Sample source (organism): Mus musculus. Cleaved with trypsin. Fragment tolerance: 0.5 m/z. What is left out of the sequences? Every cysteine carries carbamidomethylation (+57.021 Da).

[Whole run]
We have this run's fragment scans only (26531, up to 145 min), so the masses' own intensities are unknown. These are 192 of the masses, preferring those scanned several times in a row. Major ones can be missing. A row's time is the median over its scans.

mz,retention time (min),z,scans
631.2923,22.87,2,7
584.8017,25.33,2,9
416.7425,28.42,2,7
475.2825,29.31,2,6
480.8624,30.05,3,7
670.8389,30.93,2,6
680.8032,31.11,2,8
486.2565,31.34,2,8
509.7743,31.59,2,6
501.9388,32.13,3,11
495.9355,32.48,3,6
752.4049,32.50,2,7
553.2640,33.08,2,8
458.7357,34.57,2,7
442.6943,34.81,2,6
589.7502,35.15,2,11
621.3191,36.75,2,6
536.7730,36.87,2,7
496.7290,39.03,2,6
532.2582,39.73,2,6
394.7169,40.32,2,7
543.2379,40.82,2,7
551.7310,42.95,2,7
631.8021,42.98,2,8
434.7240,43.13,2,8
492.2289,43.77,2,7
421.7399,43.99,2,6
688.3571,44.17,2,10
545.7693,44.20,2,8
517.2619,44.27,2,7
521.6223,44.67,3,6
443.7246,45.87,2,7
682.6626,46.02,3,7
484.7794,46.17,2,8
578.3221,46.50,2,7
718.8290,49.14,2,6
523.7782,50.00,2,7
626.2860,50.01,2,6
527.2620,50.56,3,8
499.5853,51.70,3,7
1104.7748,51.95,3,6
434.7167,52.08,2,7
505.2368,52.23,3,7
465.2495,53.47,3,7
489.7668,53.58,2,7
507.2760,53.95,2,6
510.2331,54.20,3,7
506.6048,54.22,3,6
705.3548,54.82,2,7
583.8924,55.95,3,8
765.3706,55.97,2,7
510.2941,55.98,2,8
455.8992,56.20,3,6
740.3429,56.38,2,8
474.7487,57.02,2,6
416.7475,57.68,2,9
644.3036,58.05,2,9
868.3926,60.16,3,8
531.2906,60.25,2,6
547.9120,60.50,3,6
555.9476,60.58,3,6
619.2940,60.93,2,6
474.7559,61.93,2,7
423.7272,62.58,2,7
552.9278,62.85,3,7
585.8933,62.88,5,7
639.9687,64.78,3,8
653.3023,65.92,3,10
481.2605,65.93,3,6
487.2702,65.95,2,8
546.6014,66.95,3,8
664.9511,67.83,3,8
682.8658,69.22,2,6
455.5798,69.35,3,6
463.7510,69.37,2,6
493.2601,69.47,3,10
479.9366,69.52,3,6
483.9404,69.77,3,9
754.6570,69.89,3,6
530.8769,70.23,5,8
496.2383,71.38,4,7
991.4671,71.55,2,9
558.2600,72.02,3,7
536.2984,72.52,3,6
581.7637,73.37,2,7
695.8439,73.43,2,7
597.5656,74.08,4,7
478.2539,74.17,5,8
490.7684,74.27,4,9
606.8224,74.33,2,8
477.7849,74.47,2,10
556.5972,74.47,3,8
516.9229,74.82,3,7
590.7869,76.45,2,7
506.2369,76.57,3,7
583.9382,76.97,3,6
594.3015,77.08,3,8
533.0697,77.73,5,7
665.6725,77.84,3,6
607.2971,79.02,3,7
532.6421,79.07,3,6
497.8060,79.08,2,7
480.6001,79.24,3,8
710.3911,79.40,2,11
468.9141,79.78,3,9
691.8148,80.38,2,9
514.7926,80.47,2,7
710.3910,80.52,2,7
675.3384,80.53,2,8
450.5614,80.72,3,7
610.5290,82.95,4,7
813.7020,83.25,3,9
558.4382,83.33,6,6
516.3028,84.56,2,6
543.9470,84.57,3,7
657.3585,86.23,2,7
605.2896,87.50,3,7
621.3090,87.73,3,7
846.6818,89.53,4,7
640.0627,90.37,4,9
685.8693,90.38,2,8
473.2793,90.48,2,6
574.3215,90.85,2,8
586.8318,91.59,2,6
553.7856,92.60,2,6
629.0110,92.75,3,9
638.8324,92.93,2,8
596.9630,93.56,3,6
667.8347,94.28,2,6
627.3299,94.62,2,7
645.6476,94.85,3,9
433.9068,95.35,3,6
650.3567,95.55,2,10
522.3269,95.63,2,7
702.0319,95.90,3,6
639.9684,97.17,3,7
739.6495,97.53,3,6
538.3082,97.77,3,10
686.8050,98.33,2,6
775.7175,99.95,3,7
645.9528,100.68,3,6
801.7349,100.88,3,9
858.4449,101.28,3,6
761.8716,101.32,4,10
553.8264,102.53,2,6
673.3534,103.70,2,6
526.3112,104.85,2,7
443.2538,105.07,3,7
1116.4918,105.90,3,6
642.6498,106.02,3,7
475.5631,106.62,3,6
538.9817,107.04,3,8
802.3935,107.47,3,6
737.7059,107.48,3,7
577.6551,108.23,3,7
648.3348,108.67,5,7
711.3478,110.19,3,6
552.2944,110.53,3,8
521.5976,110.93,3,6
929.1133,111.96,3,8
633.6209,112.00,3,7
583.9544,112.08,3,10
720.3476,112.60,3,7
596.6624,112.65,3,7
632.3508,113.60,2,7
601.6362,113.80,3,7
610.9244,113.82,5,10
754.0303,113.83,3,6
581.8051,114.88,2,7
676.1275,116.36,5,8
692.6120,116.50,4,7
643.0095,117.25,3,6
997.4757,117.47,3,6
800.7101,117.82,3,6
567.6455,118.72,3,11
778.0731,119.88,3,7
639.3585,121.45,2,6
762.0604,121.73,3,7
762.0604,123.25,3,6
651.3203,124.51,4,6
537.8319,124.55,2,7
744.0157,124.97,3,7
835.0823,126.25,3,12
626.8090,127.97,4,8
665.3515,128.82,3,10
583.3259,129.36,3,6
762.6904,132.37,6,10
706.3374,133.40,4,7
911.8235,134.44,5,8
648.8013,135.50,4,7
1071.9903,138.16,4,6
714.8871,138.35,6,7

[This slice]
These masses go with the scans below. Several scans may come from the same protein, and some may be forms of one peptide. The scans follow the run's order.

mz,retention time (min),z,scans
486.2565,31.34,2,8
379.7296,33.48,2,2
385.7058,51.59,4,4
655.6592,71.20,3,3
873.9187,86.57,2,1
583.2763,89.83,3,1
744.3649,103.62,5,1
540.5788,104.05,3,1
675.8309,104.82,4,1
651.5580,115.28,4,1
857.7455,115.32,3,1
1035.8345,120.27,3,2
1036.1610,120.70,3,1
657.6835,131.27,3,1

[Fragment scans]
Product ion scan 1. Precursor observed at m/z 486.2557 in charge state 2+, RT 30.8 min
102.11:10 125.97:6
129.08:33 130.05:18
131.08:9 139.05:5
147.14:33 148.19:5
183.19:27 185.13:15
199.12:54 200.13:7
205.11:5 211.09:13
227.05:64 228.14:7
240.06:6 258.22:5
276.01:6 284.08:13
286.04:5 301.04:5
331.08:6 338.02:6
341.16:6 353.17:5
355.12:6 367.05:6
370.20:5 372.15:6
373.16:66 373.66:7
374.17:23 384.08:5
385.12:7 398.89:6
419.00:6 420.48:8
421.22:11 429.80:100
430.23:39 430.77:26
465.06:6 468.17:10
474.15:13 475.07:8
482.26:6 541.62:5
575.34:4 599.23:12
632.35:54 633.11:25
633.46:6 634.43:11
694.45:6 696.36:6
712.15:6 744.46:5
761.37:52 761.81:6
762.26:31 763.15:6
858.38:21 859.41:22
Suggested sequence: LPEGTTPEK (confidence 0.99)
Assignments: 129.08 y1-H2O, 147.14 y1, 183.19 a2, 211.09 b2, 276.01 y2, 355.12 y3-H2O, 373.16 y3, 429.80 y8++, 474.15 y4, 575.34 y5, 599.23 b6, 632.35 y6, 696.36 b7, 761.37 y7, 858.38 y8

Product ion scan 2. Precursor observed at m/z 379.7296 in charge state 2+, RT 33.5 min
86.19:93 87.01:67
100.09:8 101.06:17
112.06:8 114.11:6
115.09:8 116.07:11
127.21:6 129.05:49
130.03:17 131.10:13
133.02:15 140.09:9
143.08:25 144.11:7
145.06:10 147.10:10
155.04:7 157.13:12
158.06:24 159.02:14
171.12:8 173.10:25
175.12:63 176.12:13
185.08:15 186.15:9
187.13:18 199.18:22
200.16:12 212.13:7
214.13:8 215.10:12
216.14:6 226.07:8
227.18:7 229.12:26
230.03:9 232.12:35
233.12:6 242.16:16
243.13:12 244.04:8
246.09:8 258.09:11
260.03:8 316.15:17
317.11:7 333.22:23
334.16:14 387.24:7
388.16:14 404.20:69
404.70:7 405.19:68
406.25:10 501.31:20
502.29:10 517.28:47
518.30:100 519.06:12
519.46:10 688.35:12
Suggested sequence: none found

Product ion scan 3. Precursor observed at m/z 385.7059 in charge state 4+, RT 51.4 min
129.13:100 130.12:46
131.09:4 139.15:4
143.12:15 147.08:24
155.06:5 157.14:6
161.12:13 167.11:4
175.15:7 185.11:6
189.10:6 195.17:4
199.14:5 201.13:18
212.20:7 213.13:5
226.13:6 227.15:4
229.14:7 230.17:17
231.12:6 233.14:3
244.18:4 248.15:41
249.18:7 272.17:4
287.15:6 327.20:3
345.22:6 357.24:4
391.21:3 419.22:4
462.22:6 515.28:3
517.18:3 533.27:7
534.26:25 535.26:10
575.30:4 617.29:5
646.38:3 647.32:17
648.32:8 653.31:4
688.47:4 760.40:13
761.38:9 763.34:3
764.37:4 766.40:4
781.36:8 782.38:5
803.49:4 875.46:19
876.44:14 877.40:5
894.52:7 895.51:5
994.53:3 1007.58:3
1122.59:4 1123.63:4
Suggested sequence: STTKDLLFRDDTK (confidence 0.99)
Assignments: 129.13 y1-H2O, 147.08 y1, 161.12 a2, 189.10 b2, 230.17 y2-H2O, 248.15 y2, 272.17 b3-H2O, 345.22 y3-H2O, 391.21 y6++, 515.28 b5-H2O, 533.27 b5, 646.38 b6, 647.32 b11++, 763.34 y6-H2O, 764.37 y6-NH3, 781.36 y6, 782.38 y6 13C, 894.52 y7, 895.51 y7 13C, 1007.58 y8, 1122.59 y9, 1123.63 y9 13C

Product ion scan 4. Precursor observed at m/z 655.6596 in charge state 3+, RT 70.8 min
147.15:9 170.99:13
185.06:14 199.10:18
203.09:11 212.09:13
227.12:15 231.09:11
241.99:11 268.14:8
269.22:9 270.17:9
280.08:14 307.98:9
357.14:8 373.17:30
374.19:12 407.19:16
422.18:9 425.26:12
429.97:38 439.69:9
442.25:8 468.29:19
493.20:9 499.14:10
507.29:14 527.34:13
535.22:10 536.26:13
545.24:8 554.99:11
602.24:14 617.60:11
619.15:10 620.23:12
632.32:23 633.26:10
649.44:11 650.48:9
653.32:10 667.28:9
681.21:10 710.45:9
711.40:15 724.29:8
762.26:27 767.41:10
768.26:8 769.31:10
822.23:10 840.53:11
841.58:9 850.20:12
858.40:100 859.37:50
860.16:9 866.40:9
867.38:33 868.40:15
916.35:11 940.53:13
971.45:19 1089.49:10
Relative to scan 1, this peptide measures about 993.46 Da heavier. Recurring here: scan 1's y1, y3, y6, y8 and y8++.
Suggested sequence: DDTKCFVKLPEGTTPEK (confidence 0.99)
Assignments: 147.15 y1, 203.09 a2, 231.09 b2 or b4++, 373.17 y3, 429.97 y8++, 545.24 b9-H2O++ or y14+++, 602.24 b5-H2O, 620.23 b5, 632.32 y6, 633.26 y6 13C, 667.28 b11++, 767.41 b6, 858.40 y8, 859.37 y8 13C, 866.40 b7, 971.45 y9, 1089.49 b9-H2O

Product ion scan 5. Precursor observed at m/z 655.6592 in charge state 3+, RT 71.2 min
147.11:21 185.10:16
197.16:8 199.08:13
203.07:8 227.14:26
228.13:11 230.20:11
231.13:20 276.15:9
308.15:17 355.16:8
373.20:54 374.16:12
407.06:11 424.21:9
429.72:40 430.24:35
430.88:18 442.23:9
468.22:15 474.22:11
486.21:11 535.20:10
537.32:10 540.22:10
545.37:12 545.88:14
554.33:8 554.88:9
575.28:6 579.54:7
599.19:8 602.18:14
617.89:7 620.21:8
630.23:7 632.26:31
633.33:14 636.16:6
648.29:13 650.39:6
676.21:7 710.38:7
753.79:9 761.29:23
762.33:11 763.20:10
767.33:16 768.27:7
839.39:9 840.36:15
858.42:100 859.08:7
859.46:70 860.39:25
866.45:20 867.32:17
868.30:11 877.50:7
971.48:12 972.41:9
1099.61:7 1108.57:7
The same precursor as scan 4 and at about the same time. Shared peaks include that scan's b6, b7, y1, y3, y6, y8, y8++ and y9.
Suggested sequence: DDTKCFVKLPEGTTPEK (confidence 0.99)
Assignments: 147.11 y1, 203.07 a2, 276.15 y2, 355.16 y3-H2O, 373.20 y3, 374.16 y3 13C, 429.72 y8++, 442.23 b4-H2O, 474.22 y4, 486.21 y9++, 545.37 b9-H2O++ or y14+++, 554.33 b9++, 575.28 y5, 602.18 b5-H2O, 620.21 b5, 632.26 y6, 633.33 y6 13C, 753.79 y13++, 761.29 y7, 762.33 y7 13C, 767.33 b6, 768.27 b6 13C, 858.42 y8, 859.08 y15-H2O++, 866.45 b7, 971.48 y9, 972.41 y9 13C, 1099.61 y10

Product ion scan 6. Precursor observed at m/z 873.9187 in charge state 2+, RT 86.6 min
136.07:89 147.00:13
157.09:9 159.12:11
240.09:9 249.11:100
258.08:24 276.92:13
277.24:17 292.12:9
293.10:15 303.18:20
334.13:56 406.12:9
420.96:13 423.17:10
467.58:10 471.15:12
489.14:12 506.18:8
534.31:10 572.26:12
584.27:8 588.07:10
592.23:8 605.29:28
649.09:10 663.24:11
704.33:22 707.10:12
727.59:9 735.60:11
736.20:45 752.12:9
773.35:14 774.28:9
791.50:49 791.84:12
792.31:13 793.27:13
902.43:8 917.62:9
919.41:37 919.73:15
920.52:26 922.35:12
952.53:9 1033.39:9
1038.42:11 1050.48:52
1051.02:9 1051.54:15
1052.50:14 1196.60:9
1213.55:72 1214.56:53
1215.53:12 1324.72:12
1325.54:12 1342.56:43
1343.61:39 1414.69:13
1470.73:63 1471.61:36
Suggested sequence: YLGAEYMQSVGNMRK (confidence 0.99)
Assignments: 147.00 y1, 249.11 a2, 277.24 b2, 303.18 y2, 334.13 b3, 506.18 a5, 534.31 b5, 605.29 y5, 704.33 y6, 736.20 y13++, 773.35 y7-H2O, 774.28 y7-H2O 13C, 791.50 y7, 902.43 y8-NH3, 919.41 y8, 1050.48 y9, 1213.55 y10, 1214.56 y10 13C, 1325.54 y11-NH3, 1342.56 y11, 1343.61 y11 13C, 1470.73 y13, 1471.61 y13 13C

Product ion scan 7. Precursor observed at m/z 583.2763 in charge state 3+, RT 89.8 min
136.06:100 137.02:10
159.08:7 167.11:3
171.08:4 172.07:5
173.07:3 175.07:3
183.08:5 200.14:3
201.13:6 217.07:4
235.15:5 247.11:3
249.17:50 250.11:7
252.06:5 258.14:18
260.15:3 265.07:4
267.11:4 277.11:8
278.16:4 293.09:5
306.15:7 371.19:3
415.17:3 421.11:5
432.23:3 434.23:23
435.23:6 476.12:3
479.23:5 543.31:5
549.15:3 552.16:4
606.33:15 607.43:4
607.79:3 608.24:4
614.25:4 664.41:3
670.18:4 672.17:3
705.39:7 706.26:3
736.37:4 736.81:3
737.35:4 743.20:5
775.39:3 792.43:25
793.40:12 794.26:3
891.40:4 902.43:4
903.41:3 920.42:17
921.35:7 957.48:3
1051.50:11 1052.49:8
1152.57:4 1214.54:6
Suggested sequence: YLGAEYMQSVGN[Deamidated]MRK (confidence 0.95)
Assignments: 136.06 imm Y, 249.17 a2, 277.11 b2, 306.15 a3, 434.23 y3, 435.23 y3 13C, 606.33 y5, 607.43 y5 13C, 607.79 y10++, 705.39 y6, 706.26 y6 13C, 736.37 y13++, 775.39 y7-NH3, 792.43 y7, 793.40 y7 13C, 902.43 y8-H2O, 920.42 y8, 921.35 y8 13C, 1051.50 y9, 1052.49 y9 13C, 1214.54 y10

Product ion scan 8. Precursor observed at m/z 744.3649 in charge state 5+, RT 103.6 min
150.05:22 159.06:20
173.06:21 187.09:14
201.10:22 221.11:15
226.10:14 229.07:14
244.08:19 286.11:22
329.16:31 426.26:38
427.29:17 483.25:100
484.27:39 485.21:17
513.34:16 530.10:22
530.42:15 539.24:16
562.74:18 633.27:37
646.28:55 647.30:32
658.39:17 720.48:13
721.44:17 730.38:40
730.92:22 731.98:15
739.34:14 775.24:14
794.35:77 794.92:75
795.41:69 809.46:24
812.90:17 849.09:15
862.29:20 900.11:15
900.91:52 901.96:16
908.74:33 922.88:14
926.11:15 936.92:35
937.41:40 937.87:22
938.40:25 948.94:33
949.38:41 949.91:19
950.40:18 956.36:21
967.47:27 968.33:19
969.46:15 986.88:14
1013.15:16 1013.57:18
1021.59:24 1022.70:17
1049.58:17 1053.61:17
Suggested sequence: no confident match

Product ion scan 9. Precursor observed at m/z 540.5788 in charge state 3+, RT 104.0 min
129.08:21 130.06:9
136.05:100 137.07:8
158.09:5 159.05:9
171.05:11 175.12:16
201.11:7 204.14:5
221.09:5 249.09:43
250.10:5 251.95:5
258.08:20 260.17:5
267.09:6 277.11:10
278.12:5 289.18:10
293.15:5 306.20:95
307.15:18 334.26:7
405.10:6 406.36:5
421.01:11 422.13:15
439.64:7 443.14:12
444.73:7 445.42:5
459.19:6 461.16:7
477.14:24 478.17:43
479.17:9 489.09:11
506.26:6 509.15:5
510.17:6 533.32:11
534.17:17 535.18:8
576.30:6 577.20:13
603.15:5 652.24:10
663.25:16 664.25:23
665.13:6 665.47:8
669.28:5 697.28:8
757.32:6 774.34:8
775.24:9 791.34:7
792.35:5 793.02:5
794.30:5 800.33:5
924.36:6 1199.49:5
Relative to scan 7, the neutral mass is about 128.09 Da lighter. Recurring here: scan 7's b2. Moved by the same mass: scan 7's y3 to 306.20 (y2 here), y5 to 478.17 (y4 here), y6 to 577.20 (y5 here), y7 to 664.25 (y6 here).
Suggested sequence: YLGAEYMQSVGN[Deamidated]MR (confidence 0.98)
Assignments: 136.05 imm Y, 158.09 y1-NH3, 175.12 y1, 249.09 a2, 277.11 b2, 289.18 y5++ or y2-NH3, 306.20 y2, 334.26 b3, 405.10 b4, 421.01 y3, 461.16 y4-NH3, 478.17 y4, 479.17 y4 13C, 506.26 a5, 534.17 b5, 535.18 b5 13C, 577.20 y5, 663.25 y12-H2O++, 664.25 y6, 665.13 y6 13C, 669.28 a6, 697.28 b6, 774.34 y7-H2O, 775.24 y7-NH3, 1199.49 b11

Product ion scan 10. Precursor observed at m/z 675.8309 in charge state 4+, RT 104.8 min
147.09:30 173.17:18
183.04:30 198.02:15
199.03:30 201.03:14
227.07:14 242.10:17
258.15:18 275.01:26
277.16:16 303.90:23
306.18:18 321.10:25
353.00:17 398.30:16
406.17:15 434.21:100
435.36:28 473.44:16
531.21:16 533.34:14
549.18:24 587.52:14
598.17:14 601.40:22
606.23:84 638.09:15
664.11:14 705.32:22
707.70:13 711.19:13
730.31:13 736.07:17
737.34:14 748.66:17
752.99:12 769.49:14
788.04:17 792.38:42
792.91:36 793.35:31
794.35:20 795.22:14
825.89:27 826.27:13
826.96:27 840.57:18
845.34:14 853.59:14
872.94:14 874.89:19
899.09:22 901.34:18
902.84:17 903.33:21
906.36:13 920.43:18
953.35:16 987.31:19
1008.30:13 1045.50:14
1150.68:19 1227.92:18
Against scan 7, this peptide measures about 952.49 Da heavier. Recurring here: that scan's y3, y5, y6, y7 and y8.
Suggested sequence: LPEGTTPEKYLGAEYMQSVGN[Deamidated]MRK (confidence 0.75) / LPEGTTPEKYLGAEYMQSVGNMR[Deamidated]K (confidence 0.25)
The site of the modification is ambiguous.
Assignments, taking the likeliest candidate: 147.09 y1, 183.04 a2, 199.03 b4++, 434.21 y3, 435.36 y3 13C, 531.21 y4-H2O, 549.18 y4, 606.23 y5, 705.32 y6, 707.70 y12++, 792.38 y7, 792.91 y14++, 825.89 b15++, 874.89 y15++, 920.43 y8

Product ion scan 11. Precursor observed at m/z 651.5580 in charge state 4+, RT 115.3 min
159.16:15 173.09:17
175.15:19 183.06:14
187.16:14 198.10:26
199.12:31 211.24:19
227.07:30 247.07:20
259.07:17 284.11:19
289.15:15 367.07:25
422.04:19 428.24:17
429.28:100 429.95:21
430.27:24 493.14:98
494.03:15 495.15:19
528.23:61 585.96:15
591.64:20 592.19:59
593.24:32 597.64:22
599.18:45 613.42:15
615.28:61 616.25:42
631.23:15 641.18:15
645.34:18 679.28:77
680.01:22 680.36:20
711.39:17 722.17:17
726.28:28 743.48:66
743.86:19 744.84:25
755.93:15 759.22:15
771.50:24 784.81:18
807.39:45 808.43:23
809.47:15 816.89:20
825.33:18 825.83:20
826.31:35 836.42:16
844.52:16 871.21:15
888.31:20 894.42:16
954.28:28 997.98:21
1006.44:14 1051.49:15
Suggested sequence: LPEGTTPEKYLGAEYM[Oxidation]QSVGNM[Oxidation]R (confidence 0.99)
Assignments: 175.15 y1, 183.06 a2, 199.12 b4++, 247.07 y4++, 493.14 y4, 494.03 y4 13C, 592.19 y5, 599.18 b6, 615.28 b11++, 679.28 y6, 743.86 b14++, 807.39 y7, 808.43 y7 13C, 825.33 b8 or b15++, 826.31 y14++, 954.28 y8 or y16++, 1006.44 b18++

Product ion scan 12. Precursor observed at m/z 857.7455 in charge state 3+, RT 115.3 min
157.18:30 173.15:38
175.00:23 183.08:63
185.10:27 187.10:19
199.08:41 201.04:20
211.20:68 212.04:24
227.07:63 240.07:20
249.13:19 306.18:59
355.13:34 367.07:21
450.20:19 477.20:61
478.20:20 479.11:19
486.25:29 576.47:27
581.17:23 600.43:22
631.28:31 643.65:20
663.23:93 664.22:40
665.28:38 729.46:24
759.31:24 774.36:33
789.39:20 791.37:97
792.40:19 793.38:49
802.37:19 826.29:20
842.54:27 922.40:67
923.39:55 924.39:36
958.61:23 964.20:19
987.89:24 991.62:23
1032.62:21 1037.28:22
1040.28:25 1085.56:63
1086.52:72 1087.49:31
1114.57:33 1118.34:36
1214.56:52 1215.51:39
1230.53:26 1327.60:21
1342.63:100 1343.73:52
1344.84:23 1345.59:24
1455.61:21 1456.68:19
Suggested sequence: LPEGTTPEKYLGAEYMQSVGNMR (confidence 0.99)
Assignments: 157.18 y1-H2O, 175.00 y1, 183.08 a2, 211.20 b2, 306.18 y2, 477.20 y4, 478.20 y4 13C, 643.65 y11++ or b12++, 663.23 y6, 664.22 y6 13C, 774.36 y7-NH3, 791.37 y7, 792.40 y7 13C, 922.40 y8, 1085.56 y9, 1214.56 y10, 1215.51 y10 13C, 1342.63 y12, 1343.73 y12 13C, 1455.61 y13, 1456.68 y13 13C

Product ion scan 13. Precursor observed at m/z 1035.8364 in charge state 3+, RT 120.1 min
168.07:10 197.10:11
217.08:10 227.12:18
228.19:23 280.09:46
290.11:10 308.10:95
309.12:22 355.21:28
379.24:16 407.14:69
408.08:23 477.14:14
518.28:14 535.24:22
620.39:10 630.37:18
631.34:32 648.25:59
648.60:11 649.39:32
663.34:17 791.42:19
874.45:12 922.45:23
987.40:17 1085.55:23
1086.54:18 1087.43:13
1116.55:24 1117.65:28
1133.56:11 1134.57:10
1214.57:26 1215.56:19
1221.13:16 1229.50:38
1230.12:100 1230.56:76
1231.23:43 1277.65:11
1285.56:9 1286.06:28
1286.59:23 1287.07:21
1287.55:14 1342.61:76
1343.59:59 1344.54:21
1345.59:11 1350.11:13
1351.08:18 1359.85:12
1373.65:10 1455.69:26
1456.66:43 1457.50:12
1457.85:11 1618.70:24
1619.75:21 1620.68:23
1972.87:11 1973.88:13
Compared with scan 12, the neutral mass is about 534.27 Da heavier. The peaks in common include scan 12's y4, y6, y7, y8, y9, y10, y12 and y13.
Suggested sequence: CFVKLPEGTTPEKYLGAEYMQSVGNMR (confidence 0.99)
Assignments: 280.09 a2, 290.11 b2-H2O, 308.10 b2, 379.24 a3, 407.14 b3, 408.08 b3 13C, 477.14 y4, 518.28 b4-NH3, 535.24 b4, 620.39 a5, 630.37 b5-H2O, 631.34 b5-NH3 or b17+++, 648.25 b5, 663.34 y6, 791.42 y7, 874.45 b7, 922.45 y8, 987.40 y17++, 1085.55 y9, 1086.54 y9 13C, 1116.55 y20++ or b10-NH3, 1133.56 b10, 1134.57 b10 13C, 1214.57 y10, 1215.56 y10 13C, 1229.50 y22++, 1230.56 b11, 1285.56 y11, 1286.06 y23++, 1342.61 y12, 1343.59 y12 13C, 1350.11 y24++, 1455.69 y13, 1618.70 y14, 1619.75 y14 13C, 1972.87 y17, 1973.88 y17 13C

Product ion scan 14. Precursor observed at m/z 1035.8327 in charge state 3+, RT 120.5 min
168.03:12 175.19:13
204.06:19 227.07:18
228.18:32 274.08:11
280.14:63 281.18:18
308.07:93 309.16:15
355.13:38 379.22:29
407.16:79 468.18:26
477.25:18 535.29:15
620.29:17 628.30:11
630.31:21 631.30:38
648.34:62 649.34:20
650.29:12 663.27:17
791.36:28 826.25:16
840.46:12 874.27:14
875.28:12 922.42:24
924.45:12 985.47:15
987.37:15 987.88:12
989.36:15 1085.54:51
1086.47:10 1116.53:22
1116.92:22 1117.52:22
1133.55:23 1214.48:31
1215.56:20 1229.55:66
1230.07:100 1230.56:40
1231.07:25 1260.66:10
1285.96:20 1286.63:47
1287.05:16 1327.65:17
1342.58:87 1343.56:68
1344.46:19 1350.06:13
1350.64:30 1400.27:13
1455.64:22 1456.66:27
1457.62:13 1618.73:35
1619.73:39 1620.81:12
The same precursor as scan 13 and at about the same time. Shared peaks include scan 13's y9, y10, y12, y13, y14, y17++, y22++ and y23++.
Suggested sequence: CFVKLPEGTTPEKYLGAEYMQSVGNMR (confidence 0.99)
Assignments: 175.19 y1, 204.06 b3++, 280.14 a2, 308.07 b2, 379.22 a3, 407.16 b3, 477.25 y4, 535.29 b4, 630.31 b5-H2O, 631.30 b5-NH3 or b17+++, 648.34 b5, 649.34 b5 13C, 663.27 y6, 791.36 y7, 826.25 b14++, 922.42 y8, 987.37 y17++, 1085.54 y9, 1086.47 y9 13C, 1116.92 y20++, 1133.55 b10, 1214.48 y10, 1215.56 y10 13C, 1229.55 y22++, 1285.96 y23++, 1342.58 y12, 1343.56 y12 13C, 1350.64 y24++, 1455.64 y13, 1618.73 y14, 1619.73 y14 13C

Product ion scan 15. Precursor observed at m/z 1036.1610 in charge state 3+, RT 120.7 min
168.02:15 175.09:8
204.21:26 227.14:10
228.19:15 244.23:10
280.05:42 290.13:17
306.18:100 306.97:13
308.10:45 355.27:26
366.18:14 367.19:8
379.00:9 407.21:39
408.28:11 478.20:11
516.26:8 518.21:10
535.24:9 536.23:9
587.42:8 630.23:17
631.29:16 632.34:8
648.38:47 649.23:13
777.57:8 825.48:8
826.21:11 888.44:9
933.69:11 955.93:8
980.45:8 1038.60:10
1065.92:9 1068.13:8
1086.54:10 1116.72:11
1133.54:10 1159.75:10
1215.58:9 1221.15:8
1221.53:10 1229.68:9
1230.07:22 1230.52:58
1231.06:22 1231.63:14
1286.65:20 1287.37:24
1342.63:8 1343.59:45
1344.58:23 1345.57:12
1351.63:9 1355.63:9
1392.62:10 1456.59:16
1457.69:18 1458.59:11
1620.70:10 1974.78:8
Relative to scan 13, the neutral mass is about 0.97 Da heavier. The peaks in common include that scan's b2, b3, b4, b5 and b10.
Suggested sequence: CFVKLPEGTTPEKYLGAEYMQSVGN[Deamidated]MR (confidence 0.98)
Assignments: 175.09 y1, 204.21 b3++, 280.05 a2, 290.13 b2-H2O, 306.18 y2, 308.10 b2, 407.21 b3, 408.28 b3 13C, 478.20 y4, 518.21 b4-NH3, 535.24 b4, 648.38 b5, 649.23 b5 13C, 826.21 b14++, 1086.54 y9, 1133.54 b10, 1215.58 y10, 1221.15 y22-H2O++, 1230.07 y22++, 1286.65 y11 or y23++, 1342.63 b12-NH3, 1343.59 y12, 1344.58 y12 13C, 1456.59 y13, 1457.69 b26-H2O++

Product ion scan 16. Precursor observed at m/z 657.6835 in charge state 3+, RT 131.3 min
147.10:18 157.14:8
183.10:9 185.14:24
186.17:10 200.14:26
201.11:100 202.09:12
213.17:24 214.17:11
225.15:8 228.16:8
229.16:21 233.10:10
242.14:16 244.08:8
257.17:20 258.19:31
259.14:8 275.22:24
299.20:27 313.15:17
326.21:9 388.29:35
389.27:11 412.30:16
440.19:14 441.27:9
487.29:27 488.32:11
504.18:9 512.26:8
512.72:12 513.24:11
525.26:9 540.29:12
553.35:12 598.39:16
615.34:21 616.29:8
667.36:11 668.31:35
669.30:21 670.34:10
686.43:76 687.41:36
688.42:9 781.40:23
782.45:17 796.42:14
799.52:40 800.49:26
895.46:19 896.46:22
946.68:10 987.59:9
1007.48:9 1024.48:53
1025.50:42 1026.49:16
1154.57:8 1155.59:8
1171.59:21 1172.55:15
Suggested sequence: no reliable match

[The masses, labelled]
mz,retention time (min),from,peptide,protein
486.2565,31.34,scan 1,LPEGTTPEK,Tf
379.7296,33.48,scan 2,unknown,-
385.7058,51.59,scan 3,STTKDLLFRDDTK,Tf
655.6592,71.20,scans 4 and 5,DDTKCFVKLPEGTTPEK,Tf
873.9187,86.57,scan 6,YLGAEYMQSVGNMRK,Tf
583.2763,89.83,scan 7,YLGAEYMQSVGN[Deamidated]MRK,Tf
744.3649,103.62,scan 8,unknown,-
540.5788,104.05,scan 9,YLGAEYMQSVGN[Deamidated]MR,Tf
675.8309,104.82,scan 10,LPEGTTPEKYLGAEYMQSVGN[Deamidated]MRK (site uncertain),Tf
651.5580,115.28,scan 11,LPEGTTPEKYLGAEYM[Oxidation]QSVGNM[Oxidation]R,Tf
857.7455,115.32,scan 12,LPEGTTPEKYLGAEYMQSVGNMR,Tf
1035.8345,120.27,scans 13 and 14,CFVKLPEGTTPEKYLGAEYMQSVGNMR,Tf
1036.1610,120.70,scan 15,CFVKLPEGTTPEKYLGAEYMQSVGN[Deamidated]MR,Tf
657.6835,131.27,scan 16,unknown,-

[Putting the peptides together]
- Scans 1, 3, 4, 5, 6, 7, 9, 10, 11, 12, 13, 14 and 15: 8 peptides of Serotransferrin (Tf, Q921I1). These scans cover residues 642-682 of its 697 residues.